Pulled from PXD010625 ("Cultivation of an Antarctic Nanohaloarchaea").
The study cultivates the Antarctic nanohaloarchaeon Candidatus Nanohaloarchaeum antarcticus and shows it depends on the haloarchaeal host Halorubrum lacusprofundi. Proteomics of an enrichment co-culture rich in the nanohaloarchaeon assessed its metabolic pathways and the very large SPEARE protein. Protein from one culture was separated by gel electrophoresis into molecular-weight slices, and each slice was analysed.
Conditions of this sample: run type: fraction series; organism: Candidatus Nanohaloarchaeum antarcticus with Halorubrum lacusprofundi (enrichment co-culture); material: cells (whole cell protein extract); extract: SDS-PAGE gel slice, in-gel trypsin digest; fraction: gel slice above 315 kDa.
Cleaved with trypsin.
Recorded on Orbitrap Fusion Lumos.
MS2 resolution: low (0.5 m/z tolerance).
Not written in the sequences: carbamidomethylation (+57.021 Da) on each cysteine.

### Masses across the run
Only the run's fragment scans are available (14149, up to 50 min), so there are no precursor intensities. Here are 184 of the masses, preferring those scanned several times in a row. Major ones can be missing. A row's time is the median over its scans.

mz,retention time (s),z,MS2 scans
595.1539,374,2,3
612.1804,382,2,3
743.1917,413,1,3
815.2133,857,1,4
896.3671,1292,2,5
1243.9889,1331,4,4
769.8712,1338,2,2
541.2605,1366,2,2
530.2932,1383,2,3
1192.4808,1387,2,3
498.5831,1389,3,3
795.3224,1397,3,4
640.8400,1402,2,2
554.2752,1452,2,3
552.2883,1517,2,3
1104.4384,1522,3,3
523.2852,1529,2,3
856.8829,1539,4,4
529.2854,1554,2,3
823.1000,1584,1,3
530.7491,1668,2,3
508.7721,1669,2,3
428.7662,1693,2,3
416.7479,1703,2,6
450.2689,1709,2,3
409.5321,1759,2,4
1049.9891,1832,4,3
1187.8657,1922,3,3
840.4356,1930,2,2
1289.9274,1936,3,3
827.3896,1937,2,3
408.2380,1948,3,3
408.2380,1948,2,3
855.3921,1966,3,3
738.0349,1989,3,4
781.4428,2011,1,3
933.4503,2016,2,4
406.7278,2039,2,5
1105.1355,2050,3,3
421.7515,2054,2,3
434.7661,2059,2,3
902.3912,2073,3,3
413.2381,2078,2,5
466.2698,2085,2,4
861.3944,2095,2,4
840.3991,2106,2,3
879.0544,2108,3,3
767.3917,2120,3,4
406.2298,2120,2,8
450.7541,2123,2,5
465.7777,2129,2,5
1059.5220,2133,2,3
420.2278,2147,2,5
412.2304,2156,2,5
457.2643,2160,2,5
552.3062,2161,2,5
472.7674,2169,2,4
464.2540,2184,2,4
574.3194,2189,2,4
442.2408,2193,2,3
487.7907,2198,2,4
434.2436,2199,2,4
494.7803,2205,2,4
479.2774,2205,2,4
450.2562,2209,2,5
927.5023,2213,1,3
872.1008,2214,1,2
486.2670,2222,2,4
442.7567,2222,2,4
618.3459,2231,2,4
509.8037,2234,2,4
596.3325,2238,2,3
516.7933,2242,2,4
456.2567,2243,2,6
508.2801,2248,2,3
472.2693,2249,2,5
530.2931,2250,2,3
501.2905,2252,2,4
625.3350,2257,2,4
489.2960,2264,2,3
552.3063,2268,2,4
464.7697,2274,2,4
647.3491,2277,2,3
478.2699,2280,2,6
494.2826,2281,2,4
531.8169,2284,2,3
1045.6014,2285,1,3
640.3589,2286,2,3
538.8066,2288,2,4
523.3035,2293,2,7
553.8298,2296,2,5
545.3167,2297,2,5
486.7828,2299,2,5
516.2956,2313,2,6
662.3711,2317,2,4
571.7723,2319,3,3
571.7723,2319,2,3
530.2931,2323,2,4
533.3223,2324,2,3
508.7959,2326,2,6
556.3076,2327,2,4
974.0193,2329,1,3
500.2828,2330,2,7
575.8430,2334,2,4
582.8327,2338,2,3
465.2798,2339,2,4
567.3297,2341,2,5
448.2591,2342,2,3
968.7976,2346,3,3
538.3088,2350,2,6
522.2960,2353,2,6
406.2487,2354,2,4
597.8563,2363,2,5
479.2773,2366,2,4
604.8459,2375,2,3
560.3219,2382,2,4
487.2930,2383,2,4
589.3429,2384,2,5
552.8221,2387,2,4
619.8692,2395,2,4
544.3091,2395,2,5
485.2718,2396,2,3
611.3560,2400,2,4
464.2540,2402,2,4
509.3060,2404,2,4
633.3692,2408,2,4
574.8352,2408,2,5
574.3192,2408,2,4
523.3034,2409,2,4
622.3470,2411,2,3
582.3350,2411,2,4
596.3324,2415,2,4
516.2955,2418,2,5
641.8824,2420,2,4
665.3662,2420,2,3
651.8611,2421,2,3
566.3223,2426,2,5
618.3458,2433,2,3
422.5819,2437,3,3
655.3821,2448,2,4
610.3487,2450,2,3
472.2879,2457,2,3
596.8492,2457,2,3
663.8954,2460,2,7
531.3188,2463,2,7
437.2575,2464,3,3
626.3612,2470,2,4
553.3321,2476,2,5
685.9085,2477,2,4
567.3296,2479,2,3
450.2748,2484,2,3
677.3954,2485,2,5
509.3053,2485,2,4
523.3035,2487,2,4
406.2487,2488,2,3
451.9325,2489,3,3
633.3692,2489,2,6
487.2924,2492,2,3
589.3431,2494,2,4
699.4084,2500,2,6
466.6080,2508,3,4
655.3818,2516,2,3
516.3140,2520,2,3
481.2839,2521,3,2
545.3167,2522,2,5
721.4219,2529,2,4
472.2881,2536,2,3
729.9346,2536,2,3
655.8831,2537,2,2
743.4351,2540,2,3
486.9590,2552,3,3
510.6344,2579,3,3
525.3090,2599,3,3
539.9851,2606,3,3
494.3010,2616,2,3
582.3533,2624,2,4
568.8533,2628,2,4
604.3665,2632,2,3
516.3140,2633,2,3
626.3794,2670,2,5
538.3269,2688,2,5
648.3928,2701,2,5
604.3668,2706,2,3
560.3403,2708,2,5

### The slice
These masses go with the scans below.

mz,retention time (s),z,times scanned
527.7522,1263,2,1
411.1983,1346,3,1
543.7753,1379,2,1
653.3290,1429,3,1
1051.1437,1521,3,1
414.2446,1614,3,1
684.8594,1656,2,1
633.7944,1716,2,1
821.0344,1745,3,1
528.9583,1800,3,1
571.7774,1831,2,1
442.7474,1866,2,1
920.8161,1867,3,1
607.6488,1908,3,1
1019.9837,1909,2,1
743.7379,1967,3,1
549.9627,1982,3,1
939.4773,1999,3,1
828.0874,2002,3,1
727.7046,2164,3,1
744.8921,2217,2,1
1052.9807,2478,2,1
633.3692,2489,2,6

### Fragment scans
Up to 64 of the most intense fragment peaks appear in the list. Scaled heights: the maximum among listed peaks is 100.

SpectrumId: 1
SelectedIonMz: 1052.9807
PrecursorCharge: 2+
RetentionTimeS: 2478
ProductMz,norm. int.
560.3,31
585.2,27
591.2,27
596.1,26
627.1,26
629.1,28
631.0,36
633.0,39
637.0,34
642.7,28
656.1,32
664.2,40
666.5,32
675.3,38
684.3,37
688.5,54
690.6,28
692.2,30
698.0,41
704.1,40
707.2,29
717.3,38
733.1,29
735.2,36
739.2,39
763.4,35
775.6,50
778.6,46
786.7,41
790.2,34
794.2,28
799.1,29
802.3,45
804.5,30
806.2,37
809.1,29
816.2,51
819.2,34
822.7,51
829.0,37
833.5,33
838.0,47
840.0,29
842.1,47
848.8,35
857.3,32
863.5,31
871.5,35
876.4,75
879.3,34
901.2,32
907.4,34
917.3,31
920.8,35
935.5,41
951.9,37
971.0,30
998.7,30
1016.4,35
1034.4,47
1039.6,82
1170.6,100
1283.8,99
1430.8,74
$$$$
Match: DAEDMLFLMYTSGTTGQPK - almost certain
Peak labels:
642.7: y12²⁺
675.3: b6
688.5: y7
707.2: y13-H2O²⁺
775.6: y8
838.0: y15²⁺
876.4: y9
935.5: b8
1039.6: y10
1170.6: y11
1283.8: y12
1430.8: y13

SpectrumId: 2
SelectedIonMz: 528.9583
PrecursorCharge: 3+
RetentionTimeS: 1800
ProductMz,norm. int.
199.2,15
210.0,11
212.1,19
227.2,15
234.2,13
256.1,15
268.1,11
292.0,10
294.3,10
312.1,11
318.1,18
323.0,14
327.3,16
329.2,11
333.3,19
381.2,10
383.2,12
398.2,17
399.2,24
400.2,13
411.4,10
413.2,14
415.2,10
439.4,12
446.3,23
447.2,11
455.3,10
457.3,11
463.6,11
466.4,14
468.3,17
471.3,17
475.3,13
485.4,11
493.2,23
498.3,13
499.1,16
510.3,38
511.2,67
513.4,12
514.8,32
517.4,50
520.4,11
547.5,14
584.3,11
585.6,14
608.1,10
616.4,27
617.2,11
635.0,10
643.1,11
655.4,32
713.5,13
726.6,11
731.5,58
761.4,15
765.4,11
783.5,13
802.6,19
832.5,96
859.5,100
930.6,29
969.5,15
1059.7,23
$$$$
Match: AAIAAQEAGADVAIVSK - almost certain
Peak labels:
234.2: y2
327.3: b4
333.3: y3
446.3: y4
485.4: b11²⁺
498.3: a6
517.4: y5
616.4: y6
617.2: y6+i
655.4: b7
731.5: y7
765.4: b9-H2O
783.5: b9
802.6: y8
859.5: y9
930.6: y10
969.5: b11
1059.7: y11

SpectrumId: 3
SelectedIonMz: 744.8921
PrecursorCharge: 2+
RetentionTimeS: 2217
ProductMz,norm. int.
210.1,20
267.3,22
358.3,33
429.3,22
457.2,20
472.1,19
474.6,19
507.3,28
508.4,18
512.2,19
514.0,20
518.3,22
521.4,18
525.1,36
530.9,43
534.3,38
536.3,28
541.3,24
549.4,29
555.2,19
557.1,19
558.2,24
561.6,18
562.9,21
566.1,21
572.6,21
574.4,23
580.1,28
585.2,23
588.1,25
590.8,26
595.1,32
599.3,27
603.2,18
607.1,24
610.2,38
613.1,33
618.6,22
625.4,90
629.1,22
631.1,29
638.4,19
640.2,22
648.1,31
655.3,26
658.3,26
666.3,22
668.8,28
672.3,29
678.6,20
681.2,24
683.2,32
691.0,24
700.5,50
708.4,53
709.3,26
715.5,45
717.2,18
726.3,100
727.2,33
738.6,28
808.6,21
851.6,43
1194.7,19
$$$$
Match: MYDDILLPVAPGGK - more likely than not
Peak labels:
358.3: y4
429.3: y5
525.1: b4
625.4: y7
638.4: b5
738.6: y8
851.6: y9
1194.7: y12

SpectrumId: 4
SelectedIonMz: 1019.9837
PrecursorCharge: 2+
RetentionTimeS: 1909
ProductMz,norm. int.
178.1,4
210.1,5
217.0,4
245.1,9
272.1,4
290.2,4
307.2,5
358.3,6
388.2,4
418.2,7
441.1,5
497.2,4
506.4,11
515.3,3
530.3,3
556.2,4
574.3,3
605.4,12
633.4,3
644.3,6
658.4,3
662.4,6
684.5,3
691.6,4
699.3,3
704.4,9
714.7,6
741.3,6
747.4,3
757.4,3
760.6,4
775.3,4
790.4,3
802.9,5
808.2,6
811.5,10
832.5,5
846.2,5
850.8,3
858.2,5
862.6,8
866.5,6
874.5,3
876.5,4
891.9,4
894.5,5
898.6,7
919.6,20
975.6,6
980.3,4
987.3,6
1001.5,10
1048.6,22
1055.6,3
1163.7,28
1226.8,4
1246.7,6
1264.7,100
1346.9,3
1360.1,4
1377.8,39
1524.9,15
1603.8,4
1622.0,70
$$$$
Match: SSDQPFITDESQVVTETR - almost certain
Peak labels:
272.1: b3-H2O
290.2: b3
388.2: y3-NH3
418.2: b4
497.2: b5-H2O
506.4: y4
515.3: b5
605.4: y5
644.3: b6-H2O
662.4: b6
704.4: y6
747.4: a7
757.4: b7-H2O
775.3: b7
811.5: y14²⁺
832.5: y7
876.5: b8
919.6: y8
1048.6: y9
1163.7: y10
1246.7: y11-H2O
1264.7: y11
1377.8: y12
1524.9: y13
1603.8: y14-H2O
1622.0: y14

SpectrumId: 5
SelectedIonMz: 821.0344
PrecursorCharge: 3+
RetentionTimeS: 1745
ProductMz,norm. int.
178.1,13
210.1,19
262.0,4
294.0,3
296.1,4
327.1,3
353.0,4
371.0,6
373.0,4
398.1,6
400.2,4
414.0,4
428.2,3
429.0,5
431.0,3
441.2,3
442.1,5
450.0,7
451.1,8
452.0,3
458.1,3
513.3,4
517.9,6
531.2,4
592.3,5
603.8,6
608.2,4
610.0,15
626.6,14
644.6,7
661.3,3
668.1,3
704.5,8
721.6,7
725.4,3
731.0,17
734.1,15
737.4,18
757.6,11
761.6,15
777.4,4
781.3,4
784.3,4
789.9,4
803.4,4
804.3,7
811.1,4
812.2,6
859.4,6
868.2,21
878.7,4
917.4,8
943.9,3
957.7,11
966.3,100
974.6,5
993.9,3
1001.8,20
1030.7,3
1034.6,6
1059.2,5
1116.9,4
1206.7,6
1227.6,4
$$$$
Match: GGDDDAPVNVTVDGDTGGDFPERR - almost certain
Peak labels:
327.1: b4-H2O
513.3: b6-H2O
531.2: b6
661.3: y12²⁺
704.5: y5
761.6: y14²⁺
811.1: y15²⁺
868.2: y16²⁺
966.3: y18²⁺
1001.8: y19²⁺ or b21²⁺
1034.6: y9
1059.2: y20²⁺
1206.7: y11

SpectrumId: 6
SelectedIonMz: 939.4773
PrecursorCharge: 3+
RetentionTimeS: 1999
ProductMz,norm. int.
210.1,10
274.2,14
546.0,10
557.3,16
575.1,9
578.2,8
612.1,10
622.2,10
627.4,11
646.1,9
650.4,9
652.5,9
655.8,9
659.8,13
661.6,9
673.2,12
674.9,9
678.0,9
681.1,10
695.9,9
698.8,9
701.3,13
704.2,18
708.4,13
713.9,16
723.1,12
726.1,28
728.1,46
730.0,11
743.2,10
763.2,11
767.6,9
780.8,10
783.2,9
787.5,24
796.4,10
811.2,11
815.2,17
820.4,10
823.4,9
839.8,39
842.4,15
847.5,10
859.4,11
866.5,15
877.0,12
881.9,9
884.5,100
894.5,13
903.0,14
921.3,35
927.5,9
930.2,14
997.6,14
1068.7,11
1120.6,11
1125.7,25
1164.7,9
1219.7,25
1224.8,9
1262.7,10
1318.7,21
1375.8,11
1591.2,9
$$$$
Match: YEVTEDNRLVVGSEVGALPTEPADVR as its M+1 isotope - almost certain
Peak labels:
274.2: y2
557.3: y5
622.2: b5
655.8: y19³⁺
723.1: b13-H2O²⁺
787.5: y7
796.4: b14²⁺
823.4: a7
839.8: y17-H2O²⁺
884.5: y8
997.6: y9
1068.7: y10
1120.6: b9
1125.7: y11
1219.7: b10
1224.8: y12
1318.7: b11
1375.8: b12

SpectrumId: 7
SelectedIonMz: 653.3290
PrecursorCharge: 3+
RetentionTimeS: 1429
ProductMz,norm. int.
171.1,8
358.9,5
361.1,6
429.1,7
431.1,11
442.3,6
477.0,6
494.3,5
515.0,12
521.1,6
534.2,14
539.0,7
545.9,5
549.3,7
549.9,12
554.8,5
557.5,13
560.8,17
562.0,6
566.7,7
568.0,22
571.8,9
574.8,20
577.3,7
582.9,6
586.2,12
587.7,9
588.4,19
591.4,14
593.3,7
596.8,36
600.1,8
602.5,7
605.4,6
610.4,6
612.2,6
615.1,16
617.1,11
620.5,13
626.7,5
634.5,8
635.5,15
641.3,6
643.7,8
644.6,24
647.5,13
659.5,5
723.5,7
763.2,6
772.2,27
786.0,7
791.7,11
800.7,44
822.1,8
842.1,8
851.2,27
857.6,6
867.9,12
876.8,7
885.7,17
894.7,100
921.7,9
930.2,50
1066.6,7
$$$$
Match: VASTGPQNHSLTRDEFAK - almost certain
Peak labels:
171.1: b2
494.3: y4
515.0: y13³⁺
534.2: y9²⁺ or y14³⁺
568.0: y15³⁺
588.4: b12-H2O²⁺
591.4: y5-H2O
596.8: y16³⁺
602.5: y10²⁺
620.5: y17³⁺
641.3: b7
647.5: p-H2O³⁺
659.5: y11²⁺
723.5: y12²⁺
772.2: y13²⁺
800.7: y14²⁺
842.1: y15-H2O²⁺
851.2: y15²⁺
894.7: y16²⁺
930.2: y17²⁺
1066.6: y9

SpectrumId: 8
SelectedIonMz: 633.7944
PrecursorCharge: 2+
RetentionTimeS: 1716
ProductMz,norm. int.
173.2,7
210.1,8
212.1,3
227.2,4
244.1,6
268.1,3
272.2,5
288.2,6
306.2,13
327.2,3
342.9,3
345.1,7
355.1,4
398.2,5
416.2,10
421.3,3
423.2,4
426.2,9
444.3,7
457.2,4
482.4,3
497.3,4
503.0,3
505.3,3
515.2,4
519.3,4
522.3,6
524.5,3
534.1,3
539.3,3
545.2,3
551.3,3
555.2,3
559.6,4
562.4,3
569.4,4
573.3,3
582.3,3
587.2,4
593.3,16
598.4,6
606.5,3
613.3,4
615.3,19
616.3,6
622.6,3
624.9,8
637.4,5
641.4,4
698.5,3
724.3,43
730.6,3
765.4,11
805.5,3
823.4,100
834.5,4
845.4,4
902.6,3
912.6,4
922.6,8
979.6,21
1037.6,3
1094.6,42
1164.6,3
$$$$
Match: TADGVVMATDMR - almost certain
Peak labels:
173.2: b2
306.2: y2
327.2: b4-H2O
345.1: b4
416.2: a5
421.3: y3
426.2: b5-H2O
444.3: b5
505.3: y4-NH3
522.3: y4
593.3: y5
724.3: y6
805.5: y7-H2O
823.4: y7
922.6: y8
979.6: y9
1094.6: y10

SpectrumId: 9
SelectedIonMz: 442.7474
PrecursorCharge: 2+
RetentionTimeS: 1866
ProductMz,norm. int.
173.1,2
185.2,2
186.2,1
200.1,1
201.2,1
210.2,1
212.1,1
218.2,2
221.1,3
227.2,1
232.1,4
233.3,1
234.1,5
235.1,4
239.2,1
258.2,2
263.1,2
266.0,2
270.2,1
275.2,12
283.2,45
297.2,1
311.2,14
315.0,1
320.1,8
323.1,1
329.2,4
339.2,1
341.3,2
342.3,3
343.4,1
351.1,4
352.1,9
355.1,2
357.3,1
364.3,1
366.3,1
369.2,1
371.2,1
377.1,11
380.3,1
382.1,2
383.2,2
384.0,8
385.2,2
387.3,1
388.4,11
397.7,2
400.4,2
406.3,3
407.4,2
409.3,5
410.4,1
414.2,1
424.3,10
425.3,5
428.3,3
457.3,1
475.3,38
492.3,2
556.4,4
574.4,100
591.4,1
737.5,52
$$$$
Match: FYVSLGAK - almost certain
Peak labels:
218.2: y2
258.2: y3-NH3
275.2: y3
283.2: a2
311.2: b2
388.4: y4
475.3: y5
556.4: y6-H2O
574.4: y6
737.5: y7

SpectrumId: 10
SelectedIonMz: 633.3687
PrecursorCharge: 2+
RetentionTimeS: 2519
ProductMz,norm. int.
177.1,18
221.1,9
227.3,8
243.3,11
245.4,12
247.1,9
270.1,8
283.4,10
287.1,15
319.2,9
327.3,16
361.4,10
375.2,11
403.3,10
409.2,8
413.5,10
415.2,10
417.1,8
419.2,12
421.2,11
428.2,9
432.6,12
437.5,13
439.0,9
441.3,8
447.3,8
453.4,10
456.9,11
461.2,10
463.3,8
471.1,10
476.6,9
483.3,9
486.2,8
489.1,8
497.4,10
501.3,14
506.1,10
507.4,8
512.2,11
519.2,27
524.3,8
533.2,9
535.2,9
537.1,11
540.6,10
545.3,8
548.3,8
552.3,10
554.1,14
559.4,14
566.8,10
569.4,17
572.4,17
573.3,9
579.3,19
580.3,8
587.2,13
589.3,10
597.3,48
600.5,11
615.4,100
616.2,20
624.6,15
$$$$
Match: unidentified

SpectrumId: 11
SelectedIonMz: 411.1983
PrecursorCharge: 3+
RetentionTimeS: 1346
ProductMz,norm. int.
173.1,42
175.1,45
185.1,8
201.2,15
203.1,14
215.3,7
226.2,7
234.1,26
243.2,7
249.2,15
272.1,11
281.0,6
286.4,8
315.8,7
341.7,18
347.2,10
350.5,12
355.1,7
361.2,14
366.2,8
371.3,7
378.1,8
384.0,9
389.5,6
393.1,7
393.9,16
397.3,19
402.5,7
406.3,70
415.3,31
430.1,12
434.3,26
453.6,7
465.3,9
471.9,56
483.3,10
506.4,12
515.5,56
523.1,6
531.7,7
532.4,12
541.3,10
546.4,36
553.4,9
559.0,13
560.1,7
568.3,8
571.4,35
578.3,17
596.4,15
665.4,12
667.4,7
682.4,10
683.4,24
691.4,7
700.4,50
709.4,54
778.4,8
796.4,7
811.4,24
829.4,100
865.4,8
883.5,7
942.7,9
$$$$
Match: SDVVSPDELDR - more likely than not
Peak labels:
175.1: y1 or a2
185.1: b2-H2O
203.1: b2
341.7: b7-H2O²⁺
406.3: b8-H2O²⁺
415.3: b8²⁺
471.9: b9²⁺
506.4: y9-H2O²⁺
515.5: y9²⁺
532.4: y4
682.4: b7-H2O
700.4: b7
811.4: b8-H2O
829.4: b8
942.7: b9

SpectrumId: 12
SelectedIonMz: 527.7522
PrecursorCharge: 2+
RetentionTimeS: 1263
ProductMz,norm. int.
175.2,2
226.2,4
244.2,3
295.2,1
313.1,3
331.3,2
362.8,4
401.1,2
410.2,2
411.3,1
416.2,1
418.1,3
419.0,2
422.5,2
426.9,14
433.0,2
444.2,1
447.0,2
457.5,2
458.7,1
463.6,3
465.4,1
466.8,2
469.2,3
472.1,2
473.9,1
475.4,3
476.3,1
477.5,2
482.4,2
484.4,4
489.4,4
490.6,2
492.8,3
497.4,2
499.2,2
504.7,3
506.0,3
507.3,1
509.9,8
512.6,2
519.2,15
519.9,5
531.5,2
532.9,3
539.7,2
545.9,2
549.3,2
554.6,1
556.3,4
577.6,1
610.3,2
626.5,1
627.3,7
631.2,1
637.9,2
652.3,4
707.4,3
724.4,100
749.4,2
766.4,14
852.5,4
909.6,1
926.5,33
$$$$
Match: SDKPASMYR - almost certain
Peak labels:
313.1: b3-H2O
362.8: y6²⁺
426.9: y7²⁺
469.2: y3
484.4: y8²⁺
499.2: b5
556.3: y4
627.3: y5
707.4: y6-NH3
724.4: y6
852.5: y7

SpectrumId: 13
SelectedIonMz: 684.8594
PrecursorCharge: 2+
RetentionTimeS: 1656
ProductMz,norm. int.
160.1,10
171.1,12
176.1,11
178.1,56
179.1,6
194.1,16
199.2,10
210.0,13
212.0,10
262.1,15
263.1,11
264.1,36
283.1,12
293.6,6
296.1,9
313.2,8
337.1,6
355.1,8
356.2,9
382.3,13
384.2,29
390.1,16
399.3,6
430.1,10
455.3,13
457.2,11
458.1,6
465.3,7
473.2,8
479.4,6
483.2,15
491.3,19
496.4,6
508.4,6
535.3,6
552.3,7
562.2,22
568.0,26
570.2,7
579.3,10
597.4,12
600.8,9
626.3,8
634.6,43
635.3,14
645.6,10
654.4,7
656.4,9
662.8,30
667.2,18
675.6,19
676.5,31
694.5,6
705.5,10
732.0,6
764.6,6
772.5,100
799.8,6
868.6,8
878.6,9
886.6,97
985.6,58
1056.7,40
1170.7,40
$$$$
Match: TPNAVNPLATGEGK - almost certain
Peak labels:
171.1: a2
199.2: b2
296.1: b3-NH3
313.2: b3
356.2: a4
384.2: b4
390.1: y4
455.3: a5
465.3: b5-H2O
473.2: y5-H2O
483.2: b5
491.3: y5
562.2: y6
579.3: b6-H2O
597.4: b6
634.6: y13²⁺
694.5: b7
772.5: y8
868.6: y9-H2O
878.6: b9
886.6: y9
985.6: y10
1056.7: y11
1170.7: y12

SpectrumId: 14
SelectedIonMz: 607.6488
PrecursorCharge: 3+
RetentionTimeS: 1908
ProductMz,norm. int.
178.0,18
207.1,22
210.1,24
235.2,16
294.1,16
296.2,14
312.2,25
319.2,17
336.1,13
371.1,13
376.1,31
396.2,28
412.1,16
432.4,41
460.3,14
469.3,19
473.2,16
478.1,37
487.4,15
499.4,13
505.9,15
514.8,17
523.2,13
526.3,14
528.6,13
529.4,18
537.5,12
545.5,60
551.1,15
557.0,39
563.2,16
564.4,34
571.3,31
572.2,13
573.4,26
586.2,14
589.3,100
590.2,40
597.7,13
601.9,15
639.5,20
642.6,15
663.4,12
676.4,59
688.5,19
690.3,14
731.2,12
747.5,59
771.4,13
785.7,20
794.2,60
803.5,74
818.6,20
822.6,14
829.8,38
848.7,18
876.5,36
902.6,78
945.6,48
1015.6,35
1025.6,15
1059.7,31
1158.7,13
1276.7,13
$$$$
Match: YAGQDKVNPTAMILSGR - almost certain
Peak labels:
235.2: b2
319.2: y3
432.4: y4
473.2: y9²⁺
487.4: b9²⁺
545.5: y5
564.4: b11-H2O²⁺
573.4: b11²⁺
601.9: p-H2O³⁺
663.4: b6
676.4: y6
747.5: y7
794.2: y15²⁺
829.8: y16²⁺
848.7: y8
876.5: b8
945.6: y9
1059.7: y10
1158.7: y11
1276.7: b12

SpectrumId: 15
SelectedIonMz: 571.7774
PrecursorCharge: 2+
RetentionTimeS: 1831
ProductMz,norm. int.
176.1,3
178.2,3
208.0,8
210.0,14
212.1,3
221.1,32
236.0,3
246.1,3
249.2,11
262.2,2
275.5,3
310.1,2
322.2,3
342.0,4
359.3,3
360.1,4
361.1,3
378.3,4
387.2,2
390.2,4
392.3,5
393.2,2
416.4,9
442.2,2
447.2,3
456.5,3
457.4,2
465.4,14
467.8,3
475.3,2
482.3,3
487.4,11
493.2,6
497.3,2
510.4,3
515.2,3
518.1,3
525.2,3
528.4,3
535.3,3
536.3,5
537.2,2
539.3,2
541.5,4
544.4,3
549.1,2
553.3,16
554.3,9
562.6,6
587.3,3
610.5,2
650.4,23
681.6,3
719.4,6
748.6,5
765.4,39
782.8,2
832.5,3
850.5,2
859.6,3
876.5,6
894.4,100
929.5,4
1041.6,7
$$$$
Match: TFEDYAGLAR - almost certain
Peak labels:
221.1: a2
246.1: y2
249.2: b2
359.3: y3
360.1: b3-H2O
378.3: b3
416.4: y4
487.4: y5
493.2: b4
650.4: y6
765.4: y7
876.5: y8-H2O
894.4: y8
1041.6: y9

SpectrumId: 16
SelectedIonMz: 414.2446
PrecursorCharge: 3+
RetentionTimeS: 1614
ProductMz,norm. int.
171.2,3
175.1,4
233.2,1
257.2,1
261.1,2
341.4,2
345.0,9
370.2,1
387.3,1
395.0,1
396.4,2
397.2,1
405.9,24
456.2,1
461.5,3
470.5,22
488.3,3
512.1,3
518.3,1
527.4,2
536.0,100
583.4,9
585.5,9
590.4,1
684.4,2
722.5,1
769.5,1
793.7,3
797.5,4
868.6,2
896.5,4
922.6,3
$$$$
Match: AVMEARPIVVR - almost certain
Peak labels:
171.2: b2
175.1: y1
405.9: y7²⁺
461.5: y8-H2O²⁺
470.5: y8²⁺
536.0: y9²⁺
583.4: y5
585.5: y10²⁺
793.7: y7-NH3
868.6: b8
922.6: y8-NH3

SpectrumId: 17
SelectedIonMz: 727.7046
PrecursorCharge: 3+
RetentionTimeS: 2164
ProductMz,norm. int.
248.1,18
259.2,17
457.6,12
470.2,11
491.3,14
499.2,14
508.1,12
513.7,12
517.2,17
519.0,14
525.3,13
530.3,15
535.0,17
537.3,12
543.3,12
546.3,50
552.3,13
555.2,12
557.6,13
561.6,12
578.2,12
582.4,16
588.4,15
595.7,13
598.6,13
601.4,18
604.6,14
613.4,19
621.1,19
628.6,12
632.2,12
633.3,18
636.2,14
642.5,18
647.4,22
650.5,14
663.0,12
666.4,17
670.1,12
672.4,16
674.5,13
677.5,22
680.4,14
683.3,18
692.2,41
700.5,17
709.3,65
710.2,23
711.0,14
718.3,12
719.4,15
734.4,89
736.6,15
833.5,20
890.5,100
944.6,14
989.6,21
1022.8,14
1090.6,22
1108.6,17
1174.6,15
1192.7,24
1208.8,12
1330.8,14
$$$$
Match: SNGILFATGTETVGVGMGQVSR - highly likely
Peak labels:
259.2: b3
546.3: y5
677.5: y6
734.4: y7
833.5: y8
890.5: y9
944.6: b10-H2O
989.6: y10
1090.6: y11
1174.6: b12-H2O
1192.7: b12

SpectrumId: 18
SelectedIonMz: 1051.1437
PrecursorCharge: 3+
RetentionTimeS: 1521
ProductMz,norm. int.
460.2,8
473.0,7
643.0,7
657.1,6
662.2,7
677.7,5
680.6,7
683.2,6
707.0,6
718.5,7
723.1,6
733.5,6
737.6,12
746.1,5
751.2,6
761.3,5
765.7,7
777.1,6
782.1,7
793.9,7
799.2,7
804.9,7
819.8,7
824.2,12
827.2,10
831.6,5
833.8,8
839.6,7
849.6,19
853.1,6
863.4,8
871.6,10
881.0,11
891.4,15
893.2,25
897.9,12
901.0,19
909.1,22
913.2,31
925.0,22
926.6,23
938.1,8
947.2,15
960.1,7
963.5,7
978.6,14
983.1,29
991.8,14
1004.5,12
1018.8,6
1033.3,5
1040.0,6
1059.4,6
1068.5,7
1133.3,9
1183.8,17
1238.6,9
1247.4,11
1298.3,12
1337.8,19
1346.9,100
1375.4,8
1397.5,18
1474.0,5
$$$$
Match: (ac)-STQTPTQTEESTETDAETEVPSKGDERR - highly likely
Peak labels:
460.2: b4 or y3
737.6: y13²⁺
901.0: y16-H2O²⁺
926.6: y8-H2O
1068.5: y19²⁺
1133.3: y20²⁺
1183.8: y21²⁺
1238.6: y22-H2O²⁺
1247.4: y22²⁺
1298.3: y23²⁺
1337.8: b25-H2O²⁺ or y24-H2O²⁺
1346.9: y24²⁺ or b25²⁺
1397.5: y25²⁺

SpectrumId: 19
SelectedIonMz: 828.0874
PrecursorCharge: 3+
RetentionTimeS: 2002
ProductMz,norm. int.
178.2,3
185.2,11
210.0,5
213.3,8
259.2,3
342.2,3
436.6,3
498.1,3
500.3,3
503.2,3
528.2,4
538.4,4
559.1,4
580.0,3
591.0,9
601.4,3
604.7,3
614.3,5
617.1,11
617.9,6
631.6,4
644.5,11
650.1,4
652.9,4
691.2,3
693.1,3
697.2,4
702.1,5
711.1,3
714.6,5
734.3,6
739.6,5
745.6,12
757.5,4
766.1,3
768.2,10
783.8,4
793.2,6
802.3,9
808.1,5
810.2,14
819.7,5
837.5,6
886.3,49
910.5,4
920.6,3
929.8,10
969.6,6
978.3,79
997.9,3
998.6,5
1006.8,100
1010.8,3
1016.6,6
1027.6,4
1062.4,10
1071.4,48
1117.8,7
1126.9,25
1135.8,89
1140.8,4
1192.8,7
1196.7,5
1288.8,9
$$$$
Match: VIEEGPSPALSDELREQIGESAR - almost certain
Peak labels:
185.2: a2
213.3: b2
342.2: b3
528.2: b5
591.0: y16³⁺
644.5: y11²⁺
702.1: y12²⁺
745.6: y13²⁺
802.3: y14²⁺
837.5: y15²⁺
886.3: y16²⁺
929.8: y17²⁺
978.3: y18²⁺
1006.8: y19²⁺
1027.6: y9-H2O
1071.4: y20²⁺
1126.9: y21-H2O²⁺ or y21-NH3²⁺
1135.8: y21²⁺

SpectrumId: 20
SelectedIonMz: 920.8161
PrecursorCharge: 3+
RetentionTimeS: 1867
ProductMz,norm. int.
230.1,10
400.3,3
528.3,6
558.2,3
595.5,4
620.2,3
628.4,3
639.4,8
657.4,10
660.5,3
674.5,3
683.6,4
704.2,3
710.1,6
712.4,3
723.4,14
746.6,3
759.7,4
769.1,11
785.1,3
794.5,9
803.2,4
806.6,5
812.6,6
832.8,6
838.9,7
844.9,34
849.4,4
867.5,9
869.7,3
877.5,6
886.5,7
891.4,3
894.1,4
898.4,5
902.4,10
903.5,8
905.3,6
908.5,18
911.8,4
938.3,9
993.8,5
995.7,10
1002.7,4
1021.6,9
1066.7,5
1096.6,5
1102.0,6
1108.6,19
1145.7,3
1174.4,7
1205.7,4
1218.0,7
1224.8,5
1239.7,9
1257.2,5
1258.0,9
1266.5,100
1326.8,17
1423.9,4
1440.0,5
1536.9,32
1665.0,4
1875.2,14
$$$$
Match: TQPSGSAKEPIKPLSMSLNAGASYVAR - almost certain
Peak labels:
230.1: b2
558.2: b6
595.5: y5
723.4: y7
769.1: y15²⁺
794.5: y8
844.9: y25³⁺
886.5: b9
891.4: y9-NH3
908.5: y9
938.3: y18²⁺
993.8: y19-H2O²⁺
1002.7: y19²⁺
1021.6: y10
1066.7: y20²⁺
1096.6: b11
1102.0: y21²⁺
1108.6: y11
1145.7: y22²⁺
1174.4: y23²⁺
1218.0: y24²⁺
1224.8: b12
1239.7: y12
1258.0: b25²⁺ or y25-NH3²⁺
1266.5: y25²⁺
1326.8: y13
1536.9: y15
1665.0: y16
1875.2: y18

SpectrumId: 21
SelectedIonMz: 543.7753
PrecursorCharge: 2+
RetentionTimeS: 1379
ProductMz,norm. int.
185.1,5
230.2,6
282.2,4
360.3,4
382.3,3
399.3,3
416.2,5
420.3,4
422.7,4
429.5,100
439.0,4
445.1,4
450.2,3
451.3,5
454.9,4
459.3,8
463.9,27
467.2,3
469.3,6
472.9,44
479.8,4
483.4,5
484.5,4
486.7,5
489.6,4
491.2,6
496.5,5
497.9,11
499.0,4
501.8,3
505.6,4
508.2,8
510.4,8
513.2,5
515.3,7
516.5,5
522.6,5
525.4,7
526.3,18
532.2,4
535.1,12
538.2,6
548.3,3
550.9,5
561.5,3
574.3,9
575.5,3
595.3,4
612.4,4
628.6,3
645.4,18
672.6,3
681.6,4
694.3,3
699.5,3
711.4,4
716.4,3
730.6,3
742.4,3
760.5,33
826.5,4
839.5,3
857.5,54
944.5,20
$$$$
Match: AASPDADVNVK - almost certain
Peak labels:
230.2: b3
360.3: y3
429.5: y8²⁺
459.3: y4
463.9: y9-H2O²⁺
472.9: y9²⁺
508.2: y10²⁺
513.2: b6
535.1: p-H2O²⁺
574.3: y5
645.4: y6
742.4: y7-H2O
760.5: y7
839.5: y8-H2O
857.5: y8
944.5: y9

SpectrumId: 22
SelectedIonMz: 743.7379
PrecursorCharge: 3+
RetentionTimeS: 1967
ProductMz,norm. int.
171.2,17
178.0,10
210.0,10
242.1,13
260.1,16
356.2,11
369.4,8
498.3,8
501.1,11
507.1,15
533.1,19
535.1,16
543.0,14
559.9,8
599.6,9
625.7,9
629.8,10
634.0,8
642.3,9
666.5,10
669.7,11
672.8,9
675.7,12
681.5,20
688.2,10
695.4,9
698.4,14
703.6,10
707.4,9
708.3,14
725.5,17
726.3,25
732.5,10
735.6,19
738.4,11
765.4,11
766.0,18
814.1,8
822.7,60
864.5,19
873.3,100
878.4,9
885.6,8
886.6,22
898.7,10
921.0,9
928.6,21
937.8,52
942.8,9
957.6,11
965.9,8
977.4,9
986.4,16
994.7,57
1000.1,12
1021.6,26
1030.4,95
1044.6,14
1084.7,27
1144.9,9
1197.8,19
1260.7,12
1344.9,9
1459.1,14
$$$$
Match: AVANETNANFISVRGPQLLSK - almost certain
Peak labels:
171.2: b2
242.1: b3
356.2: b4
543.0: y10²⁺
599.6: y11²⁺
625.7: y17³⁺
666.5: b13²⁺
725.5: y7-NH3
735.6: b14-H2O²⁺
822.7: y15²⁺
873.3: y16²⁺
898.7: y8
937.8: y17²⁺
994.7: y18²⁺
1030.4: y19²⁺
1084.7: y10
1197.8: y11
1344.9: y12
1459.1: y13

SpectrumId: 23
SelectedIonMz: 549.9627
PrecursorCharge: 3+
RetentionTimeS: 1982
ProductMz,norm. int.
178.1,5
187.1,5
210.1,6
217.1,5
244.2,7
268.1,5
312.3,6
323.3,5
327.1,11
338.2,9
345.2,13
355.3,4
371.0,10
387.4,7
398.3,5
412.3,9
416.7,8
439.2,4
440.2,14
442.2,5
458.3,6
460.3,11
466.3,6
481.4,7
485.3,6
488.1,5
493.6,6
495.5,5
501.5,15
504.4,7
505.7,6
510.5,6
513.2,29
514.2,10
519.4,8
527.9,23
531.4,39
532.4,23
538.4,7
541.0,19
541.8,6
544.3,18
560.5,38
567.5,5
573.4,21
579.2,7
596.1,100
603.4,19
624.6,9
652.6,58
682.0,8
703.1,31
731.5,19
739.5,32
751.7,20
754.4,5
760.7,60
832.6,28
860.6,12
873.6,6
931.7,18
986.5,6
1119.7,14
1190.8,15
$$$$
Match: GADTIAGMVTKTDVLR - almost certain
Peak labels:
244.2: b3
327.1: b4-H2O
345.2: b4
387.4: y3
440.2: b5-H2O
458.3: b5
466.3: y8²⁺
485.3: y4-NH3
531.4: y15³⁺ or y9²⁺
544.3: p-H2O³⁺
560.5: y10²⁺
596.1: y11²⁺
603.4: y5
652.6: y12²⁺
703.1: y13²⁺
731.5: y6
760.7: y14²⁺
832.6: y7
931.7: y8
1119.7: y10
1190.8: y11

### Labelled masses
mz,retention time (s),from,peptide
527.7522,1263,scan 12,SDKPASMYR
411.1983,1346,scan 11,SDVVSPDELDR (uncertain)
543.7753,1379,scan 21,AASPDADVNVK
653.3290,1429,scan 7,VASTGPQNHSLTRDEFAK
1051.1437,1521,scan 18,(ac)-STQTPTQTEESTETDAETEVPSKGDERR
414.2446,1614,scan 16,AVMEARPIVVR
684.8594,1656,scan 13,TPNAVNPLATGEGK
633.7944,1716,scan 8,TADGVVMATDMR
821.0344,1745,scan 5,GGDDDAPVNVTVDGDTGGDFPERR
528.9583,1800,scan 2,AAIAAQEAGADVAIVSK
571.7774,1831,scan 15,TFEDYAGLAR
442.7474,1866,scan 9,FYVSLGAK
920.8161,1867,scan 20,TQPSGSAKEPIKPLSMSLNAGASYVAR
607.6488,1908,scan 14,YAGQDKVNPTAMILSGR
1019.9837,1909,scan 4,SSDQPFITDESQVVTETR
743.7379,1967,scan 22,AVANETNANFISVRGPQLLSK
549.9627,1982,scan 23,GADTIAGMVTKTDVLR
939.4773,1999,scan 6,YEVTEDNRLVVGSEVGALPTEPADVR as its M+1 isotope
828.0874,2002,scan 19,VIEEGPSPALSDELREQIGESAR
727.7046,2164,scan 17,SNGILFATGTETVGVGMGQVSR
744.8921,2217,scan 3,MYDDILLPVAPGGK (uncertain)
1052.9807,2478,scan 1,DAEDMLFLMYTSGTTGQPK
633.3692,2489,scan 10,"likely a PEG-type polymer or detergent, in a series 44.026 Da apart in neutral mass"